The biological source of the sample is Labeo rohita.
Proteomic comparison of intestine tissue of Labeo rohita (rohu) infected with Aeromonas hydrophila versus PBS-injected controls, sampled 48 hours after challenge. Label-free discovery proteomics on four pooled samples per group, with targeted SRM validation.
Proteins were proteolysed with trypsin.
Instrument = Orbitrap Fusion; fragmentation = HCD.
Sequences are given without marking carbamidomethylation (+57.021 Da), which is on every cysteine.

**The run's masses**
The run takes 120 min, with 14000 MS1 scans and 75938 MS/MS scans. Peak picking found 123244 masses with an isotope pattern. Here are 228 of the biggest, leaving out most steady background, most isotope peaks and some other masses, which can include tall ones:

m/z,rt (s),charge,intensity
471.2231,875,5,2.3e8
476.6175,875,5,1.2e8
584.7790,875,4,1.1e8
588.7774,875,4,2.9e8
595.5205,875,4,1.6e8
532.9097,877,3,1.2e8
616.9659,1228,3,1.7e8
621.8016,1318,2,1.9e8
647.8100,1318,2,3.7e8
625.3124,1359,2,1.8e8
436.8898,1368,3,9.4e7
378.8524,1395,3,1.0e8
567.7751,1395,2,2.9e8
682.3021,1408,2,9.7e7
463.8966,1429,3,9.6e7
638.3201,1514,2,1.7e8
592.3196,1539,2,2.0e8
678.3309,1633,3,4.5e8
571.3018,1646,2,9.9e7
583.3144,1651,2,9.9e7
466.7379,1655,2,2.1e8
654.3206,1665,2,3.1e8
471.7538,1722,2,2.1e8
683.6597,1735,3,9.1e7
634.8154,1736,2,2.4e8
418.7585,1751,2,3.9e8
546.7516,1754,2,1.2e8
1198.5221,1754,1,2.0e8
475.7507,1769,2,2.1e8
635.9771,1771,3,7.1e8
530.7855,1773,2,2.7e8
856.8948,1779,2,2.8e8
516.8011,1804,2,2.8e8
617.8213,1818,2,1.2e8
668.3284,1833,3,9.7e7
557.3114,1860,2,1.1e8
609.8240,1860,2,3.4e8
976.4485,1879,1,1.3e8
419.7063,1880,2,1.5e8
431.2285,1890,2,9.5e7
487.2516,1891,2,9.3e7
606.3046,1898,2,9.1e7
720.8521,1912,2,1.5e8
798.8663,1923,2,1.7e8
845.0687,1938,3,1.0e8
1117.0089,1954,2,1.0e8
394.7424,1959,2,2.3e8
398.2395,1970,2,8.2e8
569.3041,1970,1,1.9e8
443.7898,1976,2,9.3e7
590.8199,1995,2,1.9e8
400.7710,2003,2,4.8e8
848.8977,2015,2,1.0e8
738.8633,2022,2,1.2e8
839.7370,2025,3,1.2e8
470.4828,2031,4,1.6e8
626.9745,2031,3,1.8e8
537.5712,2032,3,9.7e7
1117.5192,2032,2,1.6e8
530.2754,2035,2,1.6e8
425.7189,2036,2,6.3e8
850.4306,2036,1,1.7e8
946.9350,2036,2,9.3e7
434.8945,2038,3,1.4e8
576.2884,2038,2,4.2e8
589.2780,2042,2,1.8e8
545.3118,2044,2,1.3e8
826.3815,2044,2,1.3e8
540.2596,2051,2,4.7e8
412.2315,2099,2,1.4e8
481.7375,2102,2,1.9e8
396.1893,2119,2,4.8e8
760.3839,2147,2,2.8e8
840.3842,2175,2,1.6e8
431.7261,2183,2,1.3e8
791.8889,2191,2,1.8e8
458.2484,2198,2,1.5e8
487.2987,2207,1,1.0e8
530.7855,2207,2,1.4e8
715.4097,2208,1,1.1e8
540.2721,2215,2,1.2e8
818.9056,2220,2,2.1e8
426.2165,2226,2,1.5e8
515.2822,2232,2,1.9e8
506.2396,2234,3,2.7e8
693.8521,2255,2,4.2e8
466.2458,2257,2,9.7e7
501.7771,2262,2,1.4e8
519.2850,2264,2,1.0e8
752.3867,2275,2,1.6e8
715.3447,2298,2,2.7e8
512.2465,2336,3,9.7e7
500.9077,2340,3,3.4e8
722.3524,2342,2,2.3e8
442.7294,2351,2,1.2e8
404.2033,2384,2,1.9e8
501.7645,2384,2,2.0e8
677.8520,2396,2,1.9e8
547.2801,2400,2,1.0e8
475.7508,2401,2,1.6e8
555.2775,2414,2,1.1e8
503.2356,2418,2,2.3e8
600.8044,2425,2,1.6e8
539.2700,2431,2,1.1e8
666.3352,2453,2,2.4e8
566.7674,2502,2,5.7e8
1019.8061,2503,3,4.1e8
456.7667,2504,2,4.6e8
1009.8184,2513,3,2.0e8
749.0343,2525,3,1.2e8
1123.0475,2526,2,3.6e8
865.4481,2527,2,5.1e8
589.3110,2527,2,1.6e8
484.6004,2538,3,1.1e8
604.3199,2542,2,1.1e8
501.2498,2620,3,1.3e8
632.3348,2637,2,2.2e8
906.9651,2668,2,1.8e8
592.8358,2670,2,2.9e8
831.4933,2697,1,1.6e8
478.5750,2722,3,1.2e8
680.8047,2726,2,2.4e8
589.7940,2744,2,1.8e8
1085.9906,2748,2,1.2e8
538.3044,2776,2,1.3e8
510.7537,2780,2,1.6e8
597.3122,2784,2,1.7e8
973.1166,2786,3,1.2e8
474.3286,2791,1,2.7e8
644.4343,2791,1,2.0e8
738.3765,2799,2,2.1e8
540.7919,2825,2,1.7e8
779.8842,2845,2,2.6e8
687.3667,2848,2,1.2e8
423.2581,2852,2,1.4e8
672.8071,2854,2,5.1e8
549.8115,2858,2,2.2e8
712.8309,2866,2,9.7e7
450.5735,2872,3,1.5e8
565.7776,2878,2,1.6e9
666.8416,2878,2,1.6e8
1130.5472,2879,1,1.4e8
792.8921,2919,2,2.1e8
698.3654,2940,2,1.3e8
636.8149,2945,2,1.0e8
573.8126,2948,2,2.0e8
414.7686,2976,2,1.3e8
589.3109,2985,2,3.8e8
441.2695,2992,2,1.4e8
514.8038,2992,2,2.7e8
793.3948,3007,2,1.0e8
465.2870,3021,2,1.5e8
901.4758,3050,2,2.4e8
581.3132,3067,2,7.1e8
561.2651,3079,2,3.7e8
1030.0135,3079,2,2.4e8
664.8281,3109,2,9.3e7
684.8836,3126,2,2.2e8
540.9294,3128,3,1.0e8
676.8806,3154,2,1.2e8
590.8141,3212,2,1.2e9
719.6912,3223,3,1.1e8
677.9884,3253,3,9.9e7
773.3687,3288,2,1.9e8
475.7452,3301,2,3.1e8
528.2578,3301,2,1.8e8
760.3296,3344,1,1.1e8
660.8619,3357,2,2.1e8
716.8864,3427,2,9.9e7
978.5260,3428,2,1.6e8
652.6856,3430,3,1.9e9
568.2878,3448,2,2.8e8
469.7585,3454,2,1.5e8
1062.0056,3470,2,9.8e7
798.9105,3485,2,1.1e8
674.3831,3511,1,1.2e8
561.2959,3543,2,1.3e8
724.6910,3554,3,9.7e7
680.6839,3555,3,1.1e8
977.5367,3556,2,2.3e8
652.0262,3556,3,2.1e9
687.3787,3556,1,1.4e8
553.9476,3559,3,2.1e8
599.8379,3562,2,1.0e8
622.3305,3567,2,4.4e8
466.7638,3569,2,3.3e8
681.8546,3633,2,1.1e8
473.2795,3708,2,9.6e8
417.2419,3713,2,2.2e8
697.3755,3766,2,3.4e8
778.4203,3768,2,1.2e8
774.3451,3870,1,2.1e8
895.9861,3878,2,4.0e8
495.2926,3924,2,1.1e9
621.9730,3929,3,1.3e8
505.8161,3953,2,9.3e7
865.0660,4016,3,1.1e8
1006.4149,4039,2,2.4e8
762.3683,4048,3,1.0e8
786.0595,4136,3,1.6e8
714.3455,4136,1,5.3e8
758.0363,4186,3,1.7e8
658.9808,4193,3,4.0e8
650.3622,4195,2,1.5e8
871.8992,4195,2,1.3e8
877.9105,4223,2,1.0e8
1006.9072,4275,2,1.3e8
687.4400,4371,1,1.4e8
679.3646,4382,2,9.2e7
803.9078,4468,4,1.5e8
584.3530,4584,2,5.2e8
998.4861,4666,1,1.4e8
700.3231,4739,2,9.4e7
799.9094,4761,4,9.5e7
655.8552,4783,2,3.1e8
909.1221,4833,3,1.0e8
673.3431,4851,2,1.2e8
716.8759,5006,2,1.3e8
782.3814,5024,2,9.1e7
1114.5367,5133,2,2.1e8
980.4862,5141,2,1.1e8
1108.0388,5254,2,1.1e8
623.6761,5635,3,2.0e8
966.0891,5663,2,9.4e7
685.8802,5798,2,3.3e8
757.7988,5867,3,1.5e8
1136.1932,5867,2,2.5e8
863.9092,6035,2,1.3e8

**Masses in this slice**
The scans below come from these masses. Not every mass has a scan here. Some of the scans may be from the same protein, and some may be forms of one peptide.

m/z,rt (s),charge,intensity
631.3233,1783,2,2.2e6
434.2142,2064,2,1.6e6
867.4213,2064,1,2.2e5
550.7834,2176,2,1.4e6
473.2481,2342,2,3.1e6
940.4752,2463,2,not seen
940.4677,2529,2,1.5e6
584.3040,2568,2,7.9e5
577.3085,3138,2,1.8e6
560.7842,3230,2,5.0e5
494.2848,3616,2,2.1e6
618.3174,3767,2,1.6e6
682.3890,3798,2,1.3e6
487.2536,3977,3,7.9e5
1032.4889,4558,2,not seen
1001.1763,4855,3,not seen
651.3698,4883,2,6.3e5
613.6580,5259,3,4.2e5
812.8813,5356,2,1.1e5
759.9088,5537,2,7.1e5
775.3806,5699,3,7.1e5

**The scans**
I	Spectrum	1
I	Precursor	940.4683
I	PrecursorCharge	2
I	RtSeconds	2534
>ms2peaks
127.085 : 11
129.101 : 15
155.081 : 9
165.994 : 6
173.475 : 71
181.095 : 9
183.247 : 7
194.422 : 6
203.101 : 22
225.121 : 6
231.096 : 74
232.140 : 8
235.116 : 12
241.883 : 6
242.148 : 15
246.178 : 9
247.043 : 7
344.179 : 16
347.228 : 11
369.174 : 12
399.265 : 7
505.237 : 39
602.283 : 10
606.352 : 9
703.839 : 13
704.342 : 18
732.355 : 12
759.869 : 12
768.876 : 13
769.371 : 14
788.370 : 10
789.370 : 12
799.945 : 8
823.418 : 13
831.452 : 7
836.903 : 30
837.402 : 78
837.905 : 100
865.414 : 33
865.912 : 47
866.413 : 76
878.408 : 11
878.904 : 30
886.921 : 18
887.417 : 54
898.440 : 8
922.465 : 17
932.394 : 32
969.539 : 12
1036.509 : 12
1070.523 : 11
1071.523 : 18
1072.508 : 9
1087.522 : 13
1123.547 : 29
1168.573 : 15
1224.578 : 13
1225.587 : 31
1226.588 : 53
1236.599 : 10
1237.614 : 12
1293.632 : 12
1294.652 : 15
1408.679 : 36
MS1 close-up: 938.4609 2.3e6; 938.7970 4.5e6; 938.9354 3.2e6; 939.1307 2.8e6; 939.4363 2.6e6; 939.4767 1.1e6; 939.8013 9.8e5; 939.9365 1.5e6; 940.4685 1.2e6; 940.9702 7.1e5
Annotation: y1-H2O = 129.101, a2 = 203.101, b2 = 231.096, y2 = 246.178, b3 = 344.179, y3 = 347.228, y6 = 606.352, y15-H2O 2+ = 759.869, y15 2+ = 768.876, y15 2+ 13C = 769.371, y9 = 922.465, y10 = 1036.509, y11 = 1123.547, y13 = 1293.632, y14 = 1408.679
Candidates, best first:
- TEIQN[+0.9840]GLSNSTQSTATVK [0.65]

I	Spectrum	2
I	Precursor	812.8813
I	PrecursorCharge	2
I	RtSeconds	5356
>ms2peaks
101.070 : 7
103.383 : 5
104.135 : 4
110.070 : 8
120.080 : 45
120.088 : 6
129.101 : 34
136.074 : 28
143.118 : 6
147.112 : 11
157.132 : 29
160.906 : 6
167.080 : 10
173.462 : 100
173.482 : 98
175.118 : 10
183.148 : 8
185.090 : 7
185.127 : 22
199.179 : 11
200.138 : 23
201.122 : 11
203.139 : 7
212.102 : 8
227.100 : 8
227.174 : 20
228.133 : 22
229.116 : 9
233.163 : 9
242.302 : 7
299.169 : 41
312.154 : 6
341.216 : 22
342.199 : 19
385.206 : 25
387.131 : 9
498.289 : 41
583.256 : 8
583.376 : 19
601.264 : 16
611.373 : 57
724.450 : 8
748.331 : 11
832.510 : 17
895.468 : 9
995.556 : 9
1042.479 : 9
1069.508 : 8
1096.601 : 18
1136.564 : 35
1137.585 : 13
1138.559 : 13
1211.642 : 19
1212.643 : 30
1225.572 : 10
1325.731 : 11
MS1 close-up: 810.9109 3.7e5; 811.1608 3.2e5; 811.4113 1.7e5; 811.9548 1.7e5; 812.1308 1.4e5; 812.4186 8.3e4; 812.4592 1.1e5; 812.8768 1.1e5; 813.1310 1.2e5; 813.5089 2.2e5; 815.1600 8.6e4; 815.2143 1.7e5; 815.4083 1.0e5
Annotation: -
Candidates, best first: none found

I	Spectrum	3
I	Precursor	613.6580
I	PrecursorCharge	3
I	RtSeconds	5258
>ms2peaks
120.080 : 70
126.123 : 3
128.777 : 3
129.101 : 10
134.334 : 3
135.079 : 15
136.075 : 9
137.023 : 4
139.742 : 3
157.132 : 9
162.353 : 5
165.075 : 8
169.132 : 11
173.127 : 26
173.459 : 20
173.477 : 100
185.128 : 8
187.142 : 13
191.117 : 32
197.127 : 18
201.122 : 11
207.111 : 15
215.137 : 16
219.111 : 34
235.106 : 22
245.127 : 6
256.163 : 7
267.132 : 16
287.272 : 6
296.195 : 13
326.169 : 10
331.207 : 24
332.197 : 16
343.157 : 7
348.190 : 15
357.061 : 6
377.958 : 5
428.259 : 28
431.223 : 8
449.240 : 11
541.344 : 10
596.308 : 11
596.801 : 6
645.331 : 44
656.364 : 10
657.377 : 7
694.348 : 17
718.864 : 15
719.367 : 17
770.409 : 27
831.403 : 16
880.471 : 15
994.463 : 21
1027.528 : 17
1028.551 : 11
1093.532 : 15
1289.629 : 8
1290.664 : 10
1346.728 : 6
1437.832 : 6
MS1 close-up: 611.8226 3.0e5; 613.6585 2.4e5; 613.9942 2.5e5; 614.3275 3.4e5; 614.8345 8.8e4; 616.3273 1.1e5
Annotation: immonium F = 120.080, immonium Y = 136.075, a2 = 191.117, b2 = 219.111, internal-ALA = 256.163, internal-PVV = 296.195, y3 = 331.207, b3 = 332.197, y10 2+ = 596.801, y11 2+ = 645.331, y6 = 694.348, y12 2+ = 718.864, y12 2+ 13C = 719.367, y7 = 831.403, y8 = 994.463, y9 = 1093.532
Candidates, best first:
- FALAFPVVYHTFN[+0.9840]GVR [0.95]

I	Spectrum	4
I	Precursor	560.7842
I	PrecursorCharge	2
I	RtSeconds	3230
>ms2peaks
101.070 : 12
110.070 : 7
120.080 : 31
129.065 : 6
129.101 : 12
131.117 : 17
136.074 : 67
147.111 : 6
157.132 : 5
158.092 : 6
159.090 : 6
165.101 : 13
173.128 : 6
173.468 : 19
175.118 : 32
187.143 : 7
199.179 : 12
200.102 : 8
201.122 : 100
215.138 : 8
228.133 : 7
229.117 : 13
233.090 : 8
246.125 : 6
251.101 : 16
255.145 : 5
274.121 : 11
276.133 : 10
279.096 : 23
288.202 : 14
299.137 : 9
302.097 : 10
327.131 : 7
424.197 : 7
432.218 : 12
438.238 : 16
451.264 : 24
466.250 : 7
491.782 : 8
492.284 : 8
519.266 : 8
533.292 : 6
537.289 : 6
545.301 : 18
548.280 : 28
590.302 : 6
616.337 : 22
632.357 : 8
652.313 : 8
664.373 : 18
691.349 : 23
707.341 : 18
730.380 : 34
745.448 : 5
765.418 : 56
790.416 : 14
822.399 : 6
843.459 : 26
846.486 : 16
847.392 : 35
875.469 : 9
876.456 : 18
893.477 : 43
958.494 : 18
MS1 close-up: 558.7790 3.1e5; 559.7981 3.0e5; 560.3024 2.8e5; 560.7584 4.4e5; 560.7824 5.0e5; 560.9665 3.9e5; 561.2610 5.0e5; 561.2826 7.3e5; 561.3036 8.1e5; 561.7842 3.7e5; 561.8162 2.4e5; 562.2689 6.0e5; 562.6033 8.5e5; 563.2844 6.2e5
Annotation: a2 = 101.070, b2 = 129.065, y1-NH3 = 158.092, immonium W = 159.090, y1 = 175.118, b3 = 200.102, y4 = 519.266, y5 = 590.302, y6 = 691.349, y7 = 790.416
Candidates, best first:
- GAAMVTAWASR [0.90]

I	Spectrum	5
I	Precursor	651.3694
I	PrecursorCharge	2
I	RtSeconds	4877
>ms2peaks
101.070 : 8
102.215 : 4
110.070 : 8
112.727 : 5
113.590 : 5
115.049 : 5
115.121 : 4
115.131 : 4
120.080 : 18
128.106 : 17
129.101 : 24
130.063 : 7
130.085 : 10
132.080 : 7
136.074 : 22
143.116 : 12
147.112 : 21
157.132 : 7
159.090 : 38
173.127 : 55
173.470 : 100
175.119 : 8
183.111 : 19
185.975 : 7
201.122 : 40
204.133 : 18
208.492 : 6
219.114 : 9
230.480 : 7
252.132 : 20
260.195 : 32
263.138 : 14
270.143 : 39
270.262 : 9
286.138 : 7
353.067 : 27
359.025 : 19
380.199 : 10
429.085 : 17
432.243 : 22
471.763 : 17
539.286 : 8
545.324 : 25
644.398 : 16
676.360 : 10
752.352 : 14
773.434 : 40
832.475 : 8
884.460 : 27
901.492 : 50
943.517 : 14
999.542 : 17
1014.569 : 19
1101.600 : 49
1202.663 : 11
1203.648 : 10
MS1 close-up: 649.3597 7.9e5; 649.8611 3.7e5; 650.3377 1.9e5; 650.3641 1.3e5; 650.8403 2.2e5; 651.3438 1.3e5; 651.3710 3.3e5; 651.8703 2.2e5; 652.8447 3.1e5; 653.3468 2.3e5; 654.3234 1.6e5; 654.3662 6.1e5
Annotation: immonium Q = 101.070, y1-H2O = 129.101, y1-NH3 = 130.085, y1 = 147.112, a2 = 173.127, b2-H2O = 183.111, b2 = 201.122, y2 = 260.195, b3-H2O = 270.143, internal-LGD = 286.138, y4 = 432.243, y5 = 545.324, y6 = 644.398, y7 = 773.434, y8-NH3 = 884.460, y8 = 901.492, y9 = 1014.569, y10 = 1101.600, y11 = 1202.663
Candidates, best first:
- VTSIQEVLGDLK [0.99]

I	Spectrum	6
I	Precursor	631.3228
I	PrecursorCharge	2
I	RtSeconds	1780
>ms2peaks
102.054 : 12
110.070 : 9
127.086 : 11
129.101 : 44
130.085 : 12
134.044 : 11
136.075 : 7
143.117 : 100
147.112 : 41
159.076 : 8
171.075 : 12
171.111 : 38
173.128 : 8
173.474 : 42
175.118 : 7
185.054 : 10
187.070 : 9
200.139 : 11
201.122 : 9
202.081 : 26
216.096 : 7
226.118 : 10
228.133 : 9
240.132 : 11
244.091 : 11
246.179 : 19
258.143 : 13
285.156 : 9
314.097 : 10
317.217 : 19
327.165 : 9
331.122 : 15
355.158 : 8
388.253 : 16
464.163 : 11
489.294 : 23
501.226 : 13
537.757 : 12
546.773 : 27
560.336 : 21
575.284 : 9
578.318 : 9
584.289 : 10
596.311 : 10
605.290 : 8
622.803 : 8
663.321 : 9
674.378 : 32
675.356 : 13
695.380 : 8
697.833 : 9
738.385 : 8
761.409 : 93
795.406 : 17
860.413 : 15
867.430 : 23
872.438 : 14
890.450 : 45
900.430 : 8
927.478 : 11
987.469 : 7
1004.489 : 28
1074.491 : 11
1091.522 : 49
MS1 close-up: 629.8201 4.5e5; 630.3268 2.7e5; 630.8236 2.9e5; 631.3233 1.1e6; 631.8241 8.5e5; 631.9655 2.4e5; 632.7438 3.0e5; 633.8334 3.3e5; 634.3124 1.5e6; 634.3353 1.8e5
Annotation: immonium E = 102.054, y1-H2O = 129.101, y1-NH3 = 130.085, a2 = 143.117, y1 = 147.112, b2 = 171.111, internal-LS-CO = 173.128, internal-LS = 201.122, internal-SN = 202.081, internal-NE-CO = 216.096, b3-H2O = 240.132, internal-NE = 244.091, y2 = 246.179, b3 = 258.143, y3 = 317.217, internal-SNE = 331.122, b4-NH3 = 355.158, y4 = 388.253, y5 = 489.294, b5 = 501.226, y11-NH3 2+ = 537.757, y6 = 560.336, parent-NH3 2+ = 622.803, y7 = 674.378, y8 = 761.409, y9-H2O = 872.438, y9 = 890.450, y10-NH3 = 987.469, y10 = 1004.489, y11-NH3 = 1074.491, y11 = 1091.522
Candidates, best first:
- GLSNESNATAAVK [0.99]

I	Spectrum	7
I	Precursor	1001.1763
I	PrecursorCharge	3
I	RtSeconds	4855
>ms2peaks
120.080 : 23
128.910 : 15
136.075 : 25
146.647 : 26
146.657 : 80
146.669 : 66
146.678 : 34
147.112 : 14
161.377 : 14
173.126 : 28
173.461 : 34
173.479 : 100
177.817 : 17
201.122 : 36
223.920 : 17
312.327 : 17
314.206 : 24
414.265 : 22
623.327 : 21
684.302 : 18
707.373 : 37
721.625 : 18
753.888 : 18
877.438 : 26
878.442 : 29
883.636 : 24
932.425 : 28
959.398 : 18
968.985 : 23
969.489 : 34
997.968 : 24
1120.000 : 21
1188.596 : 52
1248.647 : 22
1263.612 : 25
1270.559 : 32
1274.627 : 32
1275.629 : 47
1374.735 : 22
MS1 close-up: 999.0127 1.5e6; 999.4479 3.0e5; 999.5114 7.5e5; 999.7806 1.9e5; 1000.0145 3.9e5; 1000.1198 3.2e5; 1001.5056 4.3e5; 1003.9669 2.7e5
Annotation: -
Candidates, best first: unassigned

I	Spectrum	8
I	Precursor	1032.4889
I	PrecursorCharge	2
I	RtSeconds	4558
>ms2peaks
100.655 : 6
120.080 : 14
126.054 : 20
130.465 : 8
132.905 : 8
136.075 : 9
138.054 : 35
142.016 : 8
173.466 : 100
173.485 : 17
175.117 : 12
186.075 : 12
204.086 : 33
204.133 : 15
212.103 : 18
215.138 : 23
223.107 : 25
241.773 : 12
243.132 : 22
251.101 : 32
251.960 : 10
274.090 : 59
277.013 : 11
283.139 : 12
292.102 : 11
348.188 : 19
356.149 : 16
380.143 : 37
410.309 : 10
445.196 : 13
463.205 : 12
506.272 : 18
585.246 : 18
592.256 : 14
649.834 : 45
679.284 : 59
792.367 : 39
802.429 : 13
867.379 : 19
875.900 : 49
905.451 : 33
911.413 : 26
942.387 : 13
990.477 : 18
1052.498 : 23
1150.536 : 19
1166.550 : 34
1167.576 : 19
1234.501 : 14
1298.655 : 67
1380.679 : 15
Annotation: immonium F = 120.080, y2 = 204.133, a2 = 215.138, b2 = 243.132, internal-APN = 283.139, y4 = 348.188, y5-H2O = 445.196, y6 = 592.256, y7 = 679.284, y8 = 792.367, y16-NH3 2+ = 867.379, y16 2+ = 875.900, y9 = 905.451, y17 2+ = 911.413, y11 = 1166.550
Candidates, best first:
- ELAPNCNVNFLLSEDGSGK [0.99]

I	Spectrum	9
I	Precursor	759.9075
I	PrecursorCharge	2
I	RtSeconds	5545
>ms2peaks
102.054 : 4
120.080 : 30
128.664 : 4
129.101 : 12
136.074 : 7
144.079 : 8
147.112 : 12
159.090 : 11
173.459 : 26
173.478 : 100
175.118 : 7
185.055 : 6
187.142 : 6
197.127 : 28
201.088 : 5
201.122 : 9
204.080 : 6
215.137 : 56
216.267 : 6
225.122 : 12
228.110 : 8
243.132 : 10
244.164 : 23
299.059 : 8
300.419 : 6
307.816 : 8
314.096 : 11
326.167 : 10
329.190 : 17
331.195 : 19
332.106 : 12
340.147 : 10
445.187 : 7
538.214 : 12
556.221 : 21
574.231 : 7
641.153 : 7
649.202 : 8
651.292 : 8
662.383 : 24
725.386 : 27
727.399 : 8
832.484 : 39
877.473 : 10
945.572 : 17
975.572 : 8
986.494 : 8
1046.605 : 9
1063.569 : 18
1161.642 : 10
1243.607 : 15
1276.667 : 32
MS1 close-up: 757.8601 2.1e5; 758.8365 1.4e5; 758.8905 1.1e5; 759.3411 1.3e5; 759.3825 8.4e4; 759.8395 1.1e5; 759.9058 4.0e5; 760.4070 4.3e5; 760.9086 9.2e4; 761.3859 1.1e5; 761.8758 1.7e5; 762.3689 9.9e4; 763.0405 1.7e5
Annotation: a1 = 102.054, immonium F = 120.080, y1-H2O = 129.101, y1 = 147.112, internal-LS = 201.122, a2 = 215.137, b2-H2O = 225.122, b2 = 243.132, y2 = 244.164, internal-DDT-H2O = 314.096, y3 = 331.195, internal-DDT = 332.106, b3-H2O = 340.147, internal-IDDT = 445.187, b5-H2O = 556.221, b5 = 574.231, y6 = 662.383, y8 = 832.484, y9 = 945.572, y11 = 1161.642, y12 = 1276.667
Candidates, best first:
- EIDDTLAVFALSPK [0.99]

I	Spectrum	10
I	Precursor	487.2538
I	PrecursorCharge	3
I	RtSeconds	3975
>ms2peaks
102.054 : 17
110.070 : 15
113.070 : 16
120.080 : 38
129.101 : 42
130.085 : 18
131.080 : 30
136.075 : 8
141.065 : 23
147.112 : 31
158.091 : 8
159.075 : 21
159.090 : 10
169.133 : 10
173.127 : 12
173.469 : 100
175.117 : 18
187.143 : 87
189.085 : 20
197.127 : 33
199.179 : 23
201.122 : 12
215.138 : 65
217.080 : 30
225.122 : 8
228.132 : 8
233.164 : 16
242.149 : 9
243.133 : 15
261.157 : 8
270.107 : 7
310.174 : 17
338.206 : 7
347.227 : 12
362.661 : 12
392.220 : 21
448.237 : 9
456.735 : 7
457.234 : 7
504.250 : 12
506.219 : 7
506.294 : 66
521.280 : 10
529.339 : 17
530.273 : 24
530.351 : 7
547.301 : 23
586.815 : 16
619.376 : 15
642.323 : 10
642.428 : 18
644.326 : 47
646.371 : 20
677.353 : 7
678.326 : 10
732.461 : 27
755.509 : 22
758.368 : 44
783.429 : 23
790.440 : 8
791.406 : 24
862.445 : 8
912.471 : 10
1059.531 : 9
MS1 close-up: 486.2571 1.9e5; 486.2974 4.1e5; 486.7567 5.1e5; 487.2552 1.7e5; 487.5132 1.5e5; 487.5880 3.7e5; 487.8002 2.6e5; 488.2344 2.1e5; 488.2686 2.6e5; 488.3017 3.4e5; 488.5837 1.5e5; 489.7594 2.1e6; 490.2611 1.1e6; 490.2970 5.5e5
Annotation: immonium E = 102.054, immonium H = 110.070, immonium F = 120.080, y1-H2O = 129.101, y1-NH3 = 130.085, a2 = 131.080, b2-H2O = 141.065, y1 = 147.112, b2 = 159.075, b3-H2O = 270.107, y3 = 347.227, y7 2+ = 392.220, y8 2+ = 456.735, y8 2+ 13C = 457.234, y9 2+ = 530.273, y5 = 547.301, y10 2+ = 586.815, y11-H2O 2+ = 642.323, y6 = 646.371, y7 = 783.429, y8 = 912.471, y9 = 1059.531
Candidates, best first:
- GTELFEHVAESLK [0.99]

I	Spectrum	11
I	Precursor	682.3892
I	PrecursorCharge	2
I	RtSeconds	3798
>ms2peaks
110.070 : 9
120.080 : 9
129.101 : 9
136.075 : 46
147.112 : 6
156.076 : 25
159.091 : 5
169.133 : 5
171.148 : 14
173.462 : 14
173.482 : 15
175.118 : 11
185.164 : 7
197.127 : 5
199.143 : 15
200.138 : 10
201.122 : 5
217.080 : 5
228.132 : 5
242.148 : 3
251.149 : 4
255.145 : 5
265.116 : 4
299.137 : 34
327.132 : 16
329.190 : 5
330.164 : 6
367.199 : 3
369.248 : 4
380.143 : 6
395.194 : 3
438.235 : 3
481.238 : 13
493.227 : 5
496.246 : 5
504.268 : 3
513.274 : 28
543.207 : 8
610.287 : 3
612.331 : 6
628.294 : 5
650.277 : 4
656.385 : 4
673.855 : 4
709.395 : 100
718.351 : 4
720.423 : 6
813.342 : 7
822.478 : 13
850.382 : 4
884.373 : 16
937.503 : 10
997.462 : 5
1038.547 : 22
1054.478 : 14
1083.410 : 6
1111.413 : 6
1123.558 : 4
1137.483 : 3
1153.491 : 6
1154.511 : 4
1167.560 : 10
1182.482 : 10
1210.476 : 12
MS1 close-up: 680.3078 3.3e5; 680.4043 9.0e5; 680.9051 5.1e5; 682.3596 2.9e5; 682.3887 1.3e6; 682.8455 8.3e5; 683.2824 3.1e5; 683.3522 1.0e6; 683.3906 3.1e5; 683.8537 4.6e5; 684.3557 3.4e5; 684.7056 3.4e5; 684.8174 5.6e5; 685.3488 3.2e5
Annotation: -
Candidates, best first: unknown

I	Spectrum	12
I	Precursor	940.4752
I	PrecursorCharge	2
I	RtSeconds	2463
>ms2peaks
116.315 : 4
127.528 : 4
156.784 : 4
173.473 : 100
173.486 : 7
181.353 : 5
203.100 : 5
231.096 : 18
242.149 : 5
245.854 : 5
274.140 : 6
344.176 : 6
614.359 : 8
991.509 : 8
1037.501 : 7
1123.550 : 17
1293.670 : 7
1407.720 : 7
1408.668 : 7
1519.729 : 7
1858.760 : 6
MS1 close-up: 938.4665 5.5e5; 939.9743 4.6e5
Annotation: a2 = 203.100, b2 = 231.096, internal-TAT = 274.140, b3 = 344.176, y11 = 1123.550, y13 = 1293.670, y14 = 1407.720
Candidates, best first:
- TEIQNGLSNSTQSTATVK via the M+1 peak [0.85]
- TEIQN[+0.9840]GLSNSTQSTATVK [0.05]

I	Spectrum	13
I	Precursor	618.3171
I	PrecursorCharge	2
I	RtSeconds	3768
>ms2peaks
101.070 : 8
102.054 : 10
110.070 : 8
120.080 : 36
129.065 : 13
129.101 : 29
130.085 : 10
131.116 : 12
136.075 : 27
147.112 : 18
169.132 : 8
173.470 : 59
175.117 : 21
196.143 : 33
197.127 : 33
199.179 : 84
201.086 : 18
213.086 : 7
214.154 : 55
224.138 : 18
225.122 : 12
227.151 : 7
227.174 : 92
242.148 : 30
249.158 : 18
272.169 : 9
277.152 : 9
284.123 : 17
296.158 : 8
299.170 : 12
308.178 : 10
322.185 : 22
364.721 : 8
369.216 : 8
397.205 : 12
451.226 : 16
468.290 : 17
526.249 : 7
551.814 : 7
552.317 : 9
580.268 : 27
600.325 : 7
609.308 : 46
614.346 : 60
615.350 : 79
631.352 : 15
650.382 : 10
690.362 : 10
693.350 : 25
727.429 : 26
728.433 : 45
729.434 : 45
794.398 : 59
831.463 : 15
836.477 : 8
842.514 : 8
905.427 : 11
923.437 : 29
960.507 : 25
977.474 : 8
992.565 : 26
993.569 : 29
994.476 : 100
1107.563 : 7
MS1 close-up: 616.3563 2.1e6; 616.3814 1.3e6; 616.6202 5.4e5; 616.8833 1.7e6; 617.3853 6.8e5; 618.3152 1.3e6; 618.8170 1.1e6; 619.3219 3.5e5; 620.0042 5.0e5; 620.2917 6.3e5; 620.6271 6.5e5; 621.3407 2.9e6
Annotation: a1 = 101.070, immonium E = 102.054, immonium F = 120.080, y1 = 175.117, a2 = 214.154, b2-H2O = 224.138, b2-NH3 = 225.122, b2 = 242.148, b3-NH3 = 296.158, y2 = 322.185, y3 = 451.226, b5-NH3 = 526.249, y4 = 580.268, parent-H2O 2+ = 609.308, y5 = 693.350, y6 = 794.398, y7-H2O = 905.427, y7 = 923.437, y8 = 994.476, y9 = 1107.563
Candidates, best first:
- QIAETLEEFR [0.99]
Probable co-eluting peptide: IQGVSVYAIGVK, charge 2, m/z 617.36; its peaks: y1 = 147.112, b3 = 299.170, y6 = 650.382, y8 = 836.477, y10 = 992.565

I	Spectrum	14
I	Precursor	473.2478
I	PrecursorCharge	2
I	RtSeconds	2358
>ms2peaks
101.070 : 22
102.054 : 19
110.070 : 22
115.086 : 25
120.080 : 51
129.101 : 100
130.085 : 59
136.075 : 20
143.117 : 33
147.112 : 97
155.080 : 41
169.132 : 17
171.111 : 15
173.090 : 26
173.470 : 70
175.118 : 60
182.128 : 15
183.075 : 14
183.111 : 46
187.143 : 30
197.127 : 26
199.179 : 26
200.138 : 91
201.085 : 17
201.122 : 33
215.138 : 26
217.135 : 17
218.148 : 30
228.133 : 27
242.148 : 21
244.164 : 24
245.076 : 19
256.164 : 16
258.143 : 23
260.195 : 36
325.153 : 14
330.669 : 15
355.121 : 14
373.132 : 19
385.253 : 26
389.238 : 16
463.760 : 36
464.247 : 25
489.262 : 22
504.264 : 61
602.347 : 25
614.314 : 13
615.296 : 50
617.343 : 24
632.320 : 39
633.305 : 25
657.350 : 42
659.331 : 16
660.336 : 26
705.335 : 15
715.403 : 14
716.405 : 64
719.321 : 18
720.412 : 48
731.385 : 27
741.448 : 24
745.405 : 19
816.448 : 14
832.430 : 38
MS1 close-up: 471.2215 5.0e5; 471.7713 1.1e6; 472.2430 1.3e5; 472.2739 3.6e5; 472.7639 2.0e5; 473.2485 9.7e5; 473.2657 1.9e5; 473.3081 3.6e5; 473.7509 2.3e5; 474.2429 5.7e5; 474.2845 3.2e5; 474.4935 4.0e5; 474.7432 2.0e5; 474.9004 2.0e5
Annotation: immonium Q = 101.070, a1 = 102.054, y1-H2O = 129.101, y1-NH3 = 130.085, y1 = 147.112, a2 = 173.090, b2-H2O = 183.075, b2 = 201.085, y2 = 260.195, internal-QDE-H2O = 355.121, internal-QDE = 373.132, y3 = 389.238, y4 = 504.264, y5-H2O = 614.314, y5-NH3 = 615.296, y5 = 632.320, y6 = 745.405, y7 = 816.448
Candidates, best first:
- EALQDEIK [0.99]

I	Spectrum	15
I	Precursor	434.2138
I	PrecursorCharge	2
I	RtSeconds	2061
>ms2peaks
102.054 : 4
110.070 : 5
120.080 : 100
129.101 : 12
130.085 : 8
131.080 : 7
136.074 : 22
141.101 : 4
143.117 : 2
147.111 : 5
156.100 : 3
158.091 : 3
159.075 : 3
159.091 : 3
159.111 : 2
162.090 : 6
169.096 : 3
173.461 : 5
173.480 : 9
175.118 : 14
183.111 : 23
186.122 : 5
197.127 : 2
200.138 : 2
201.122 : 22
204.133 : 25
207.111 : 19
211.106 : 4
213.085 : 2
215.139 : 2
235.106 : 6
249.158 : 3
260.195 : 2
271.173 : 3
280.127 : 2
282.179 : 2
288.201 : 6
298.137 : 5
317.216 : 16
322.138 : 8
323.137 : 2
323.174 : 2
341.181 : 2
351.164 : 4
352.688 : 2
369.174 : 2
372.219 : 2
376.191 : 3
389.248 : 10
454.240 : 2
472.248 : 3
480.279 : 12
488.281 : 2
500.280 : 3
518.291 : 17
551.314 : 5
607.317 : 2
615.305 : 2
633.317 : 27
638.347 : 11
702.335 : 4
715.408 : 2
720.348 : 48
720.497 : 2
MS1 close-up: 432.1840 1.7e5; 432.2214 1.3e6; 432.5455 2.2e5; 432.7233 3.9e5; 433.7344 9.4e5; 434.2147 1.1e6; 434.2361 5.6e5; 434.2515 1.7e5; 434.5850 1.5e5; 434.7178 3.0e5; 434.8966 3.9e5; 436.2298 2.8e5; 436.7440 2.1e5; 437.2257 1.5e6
Annotation: immonium E = 102.054, immonium F = 120.080, y1-NH3 = 158.091, y1 = 175.118, internal-TL-H2O = 197.127, a2 = 207.111, internal-TL = 215.139, b2 = 235.106, y2-NH3 = 271.173, y2 = 288.201, a3 = 322.138, y3-NH3 = 372.219, y3 = 389.248, y4-H2O = 500.280, y4 = 518.291, y5-H2O = 615.305, y5 = 633.317, y6-H2O = 702.335, y6 = 720.348
Candidates, best first:
- FSDETLR [0.99]

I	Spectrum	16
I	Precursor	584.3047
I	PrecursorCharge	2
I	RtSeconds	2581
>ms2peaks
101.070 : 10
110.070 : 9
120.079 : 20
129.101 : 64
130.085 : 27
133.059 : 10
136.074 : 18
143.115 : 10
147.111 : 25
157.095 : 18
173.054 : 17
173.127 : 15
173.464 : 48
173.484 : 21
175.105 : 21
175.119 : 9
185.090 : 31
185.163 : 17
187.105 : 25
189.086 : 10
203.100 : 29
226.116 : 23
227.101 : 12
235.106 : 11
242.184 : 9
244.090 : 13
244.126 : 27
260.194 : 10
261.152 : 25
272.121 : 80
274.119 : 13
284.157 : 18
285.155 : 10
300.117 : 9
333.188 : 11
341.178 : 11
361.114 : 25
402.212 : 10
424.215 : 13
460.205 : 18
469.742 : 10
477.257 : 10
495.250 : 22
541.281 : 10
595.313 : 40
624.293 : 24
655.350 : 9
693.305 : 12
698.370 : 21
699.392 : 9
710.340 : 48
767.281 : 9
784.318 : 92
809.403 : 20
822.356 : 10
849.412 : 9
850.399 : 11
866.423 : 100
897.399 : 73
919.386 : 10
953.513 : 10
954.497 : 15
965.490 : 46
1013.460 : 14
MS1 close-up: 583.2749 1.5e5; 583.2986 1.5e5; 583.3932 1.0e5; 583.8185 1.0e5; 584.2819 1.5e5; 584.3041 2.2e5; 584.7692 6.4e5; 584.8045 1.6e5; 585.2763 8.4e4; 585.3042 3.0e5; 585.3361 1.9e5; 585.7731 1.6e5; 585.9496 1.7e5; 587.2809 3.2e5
Annotation: immonium Y = 136.074, a2 = 175.105, y1 = 175.119, b2-H2O = 185.090, b2 = 203.100, b3-H2O = 284.157, b4-H2O = 341.178, y5 = 595.313, y6-NH3 = 693.305, y6 = 710.340, y7 = 809.403, y8-NH3 = 849.412, y8 = 866.423, y9 = 965.490
Candidates, best first:
- TTVGVDGTVYR [0.99]
Probable co-eluting peptide: DGVICEAYNK, charge 2, m/z 584.77; its peaks: y1 = 147.111, b2 = 173.054, y2 = 261.152, b3 = 272.121, y3 = 424.215, y4 = 495.250, y5 = 624.293, y6 = 784.318, y7 = 897.399

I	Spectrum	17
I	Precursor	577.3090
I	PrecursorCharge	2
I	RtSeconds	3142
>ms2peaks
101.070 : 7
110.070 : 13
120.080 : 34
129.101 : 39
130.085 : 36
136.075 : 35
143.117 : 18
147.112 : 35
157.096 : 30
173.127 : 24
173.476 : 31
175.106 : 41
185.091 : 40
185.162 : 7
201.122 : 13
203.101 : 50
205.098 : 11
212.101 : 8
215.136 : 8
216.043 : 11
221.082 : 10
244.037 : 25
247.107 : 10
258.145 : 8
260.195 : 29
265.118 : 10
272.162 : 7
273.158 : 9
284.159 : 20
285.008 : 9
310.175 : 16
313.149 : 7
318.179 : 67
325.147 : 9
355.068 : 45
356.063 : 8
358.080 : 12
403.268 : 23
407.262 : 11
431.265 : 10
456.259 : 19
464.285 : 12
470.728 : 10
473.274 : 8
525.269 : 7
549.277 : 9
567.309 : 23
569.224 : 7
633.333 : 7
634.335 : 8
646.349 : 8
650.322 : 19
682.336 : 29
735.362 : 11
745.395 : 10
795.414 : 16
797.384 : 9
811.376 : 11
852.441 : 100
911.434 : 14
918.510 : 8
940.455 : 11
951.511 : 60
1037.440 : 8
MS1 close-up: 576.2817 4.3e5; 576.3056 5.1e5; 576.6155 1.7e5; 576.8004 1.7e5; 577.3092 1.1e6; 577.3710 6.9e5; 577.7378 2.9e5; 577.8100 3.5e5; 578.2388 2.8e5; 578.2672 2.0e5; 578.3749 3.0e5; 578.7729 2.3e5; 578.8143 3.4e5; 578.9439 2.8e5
Annotation: y1-H2O = 129.101, y1-NH3 = 130.085, immonium Y = 136.075, y1 = 147.112, a2 = 175.106, b2-H2O = 185.091, b2 = 203.101, internal-TVG = 258.145, y5 2+ = 284.159, y2 = 310.175, y5 = 567.309, y6 = 682.336, y7 = 795.414, y8 = 852.441, y9 = 951.511
Candidates, best first:
- TTVGIDGSLYK [0.99]

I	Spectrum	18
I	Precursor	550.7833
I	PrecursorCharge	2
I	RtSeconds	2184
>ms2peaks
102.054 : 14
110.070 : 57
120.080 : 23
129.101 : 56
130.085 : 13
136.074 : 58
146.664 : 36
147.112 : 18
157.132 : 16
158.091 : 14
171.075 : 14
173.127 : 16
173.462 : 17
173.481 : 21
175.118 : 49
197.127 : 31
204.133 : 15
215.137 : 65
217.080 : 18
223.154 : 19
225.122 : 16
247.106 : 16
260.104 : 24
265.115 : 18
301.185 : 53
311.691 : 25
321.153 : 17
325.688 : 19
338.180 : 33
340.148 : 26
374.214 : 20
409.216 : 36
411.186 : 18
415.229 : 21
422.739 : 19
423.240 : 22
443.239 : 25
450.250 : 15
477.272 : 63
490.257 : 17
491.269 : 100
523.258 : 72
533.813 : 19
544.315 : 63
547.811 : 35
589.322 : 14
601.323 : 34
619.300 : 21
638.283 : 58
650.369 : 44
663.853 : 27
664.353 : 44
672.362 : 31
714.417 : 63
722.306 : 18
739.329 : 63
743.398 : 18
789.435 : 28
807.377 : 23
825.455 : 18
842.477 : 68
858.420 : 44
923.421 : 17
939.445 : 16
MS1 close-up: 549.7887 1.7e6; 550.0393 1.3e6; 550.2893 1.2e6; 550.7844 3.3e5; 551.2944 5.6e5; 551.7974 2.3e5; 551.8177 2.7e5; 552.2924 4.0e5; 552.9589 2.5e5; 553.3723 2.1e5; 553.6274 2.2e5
Annotation: a1 = 102.054, y1-H2O = 129.101, y1-NH3 = 130.085, y1 = 147.112, y2 = 204.133, a2 = 215.137, b2-H2O = 225.122, y3 = 301.185, b3-H2O = 340.148, b4-H2O = 411.186, y4 = 415.229, y6 = 601.323, y7 = 672.362, y8 = 743.398, y9 = 858.420
Candidates, best first:
- EIDAASVNPGK [0.99]
Probable co-eluting peptide: KRHEVPPHIYSITDNAYR, charge 4, m/z 549.79; its peaks: y1 = 175.118, y2 = 338.180, y3 = 409.216, y4 = 523.258, y5 = 638.283, b5 = 650.369, y6 = 739.329, y8 = 939.445

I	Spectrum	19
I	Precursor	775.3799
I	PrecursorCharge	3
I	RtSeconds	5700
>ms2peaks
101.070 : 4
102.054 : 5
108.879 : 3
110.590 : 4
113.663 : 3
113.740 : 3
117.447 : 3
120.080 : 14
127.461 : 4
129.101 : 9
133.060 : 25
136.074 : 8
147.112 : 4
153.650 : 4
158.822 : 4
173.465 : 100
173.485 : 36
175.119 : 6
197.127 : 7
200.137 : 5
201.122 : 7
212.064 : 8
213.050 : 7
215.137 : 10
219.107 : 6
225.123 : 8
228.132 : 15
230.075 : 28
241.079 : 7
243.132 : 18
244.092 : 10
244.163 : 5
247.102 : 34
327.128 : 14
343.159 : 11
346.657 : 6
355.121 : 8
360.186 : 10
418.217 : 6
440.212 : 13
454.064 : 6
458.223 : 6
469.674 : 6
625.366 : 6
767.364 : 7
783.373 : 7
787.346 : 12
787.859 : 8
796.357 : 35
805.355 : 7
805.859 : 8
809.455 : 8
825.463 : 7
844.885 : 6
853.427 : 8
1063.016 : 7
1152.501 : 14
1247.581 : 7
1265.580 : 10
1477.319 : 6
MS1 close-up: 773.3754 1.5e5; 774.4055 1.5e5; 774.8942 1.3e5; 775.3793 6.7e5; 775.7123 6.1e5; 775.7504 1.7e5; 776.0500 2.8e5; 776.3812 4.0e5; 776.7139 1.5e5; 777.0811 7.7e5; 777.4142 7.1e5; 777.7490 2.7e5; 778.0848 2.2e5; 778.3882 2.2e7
Annotation: -
Candidates, best first: unidentified

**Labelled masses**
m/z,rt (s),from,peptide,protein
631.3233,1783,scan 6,GLSNESNATAAVK,hexokinase (A0ABQ8M6F1)
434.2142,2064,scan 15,FSDETLR,hexokinase (A0ABQ8M6F1)
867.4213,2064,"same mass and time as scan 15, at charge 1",FSDETLR,hexokinase (A0ABQ8M6F1)
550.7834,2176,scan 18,EIDAASVNPGK,a variant or close relative of hexokinase (A0ABQ8M6F1)
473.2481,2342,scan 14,EALQDEIK,Prefoldin subunit 4 (A0A498M237)
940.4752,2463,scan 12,TEIQNGLSNSTQSTATVK via the M+1 peak,hexokinase (A0ABQ8M6F1)
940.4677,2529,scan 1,TEIQN[+0.9840]GLSNSTQSTATVK (uncertain),"hexokinase (A0ABQ8M6F1), if the peptide is right"
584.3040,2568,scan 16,TTVGVDGTVYR,hexokinase (A0ABQ8M6F1)
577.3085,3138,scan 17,TTVGIDGSLYK,hexokinase (A0ABQ8M6F1)
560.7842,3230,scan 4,GAAMVTAWASR,hexokinase (A0ABQ8M6F1)
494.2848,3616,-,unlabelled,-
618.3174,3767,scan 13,QIAETLEEFR,hexokinase (A0ABQ8M6F1)
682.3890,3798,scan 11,unlabelled,-
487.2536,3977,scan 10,GTELFEHVAESLK,hexokinase (A0ABQ8M6F1)
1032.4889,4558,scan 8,ELAPNCNVNFLLSEDGSGK,a variant or close relative of hexokinase (A0ABQ8M6F1)
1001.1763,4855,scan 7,unlabelled,-
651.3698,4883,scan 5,VTSIQEVLGDLK,Prefoldin subunit 4 (A0A498M237)
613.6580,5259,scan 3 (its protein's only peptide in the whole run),FALAFPVVYHTFN[+0.9840]GVR,DNA ligase (A0A498M3M6) (rests on one peptide)
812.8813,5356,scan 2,unlabelled,-
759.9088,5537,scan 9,EIDDTLAVFALSPK,hexokinase (A0ABQ8M6F1)
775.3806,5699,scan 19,unlabelled,-

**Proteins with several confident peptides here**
- Scans 4, 6, 8, 9, 10, 12, 13, 15, 16, 17 and 18: 11 peptides of hexokinase (H4Q32_009175, A0ABQ8M6F1) or of its close relatives. Scan 1 may belong here too.
- Scans 5 and 14: 2 peptides of Prefoldin subunit 4 (ROHU_009356, A0A498M237). These scans cover residues 93-100 and 106-117 of its 135 residues.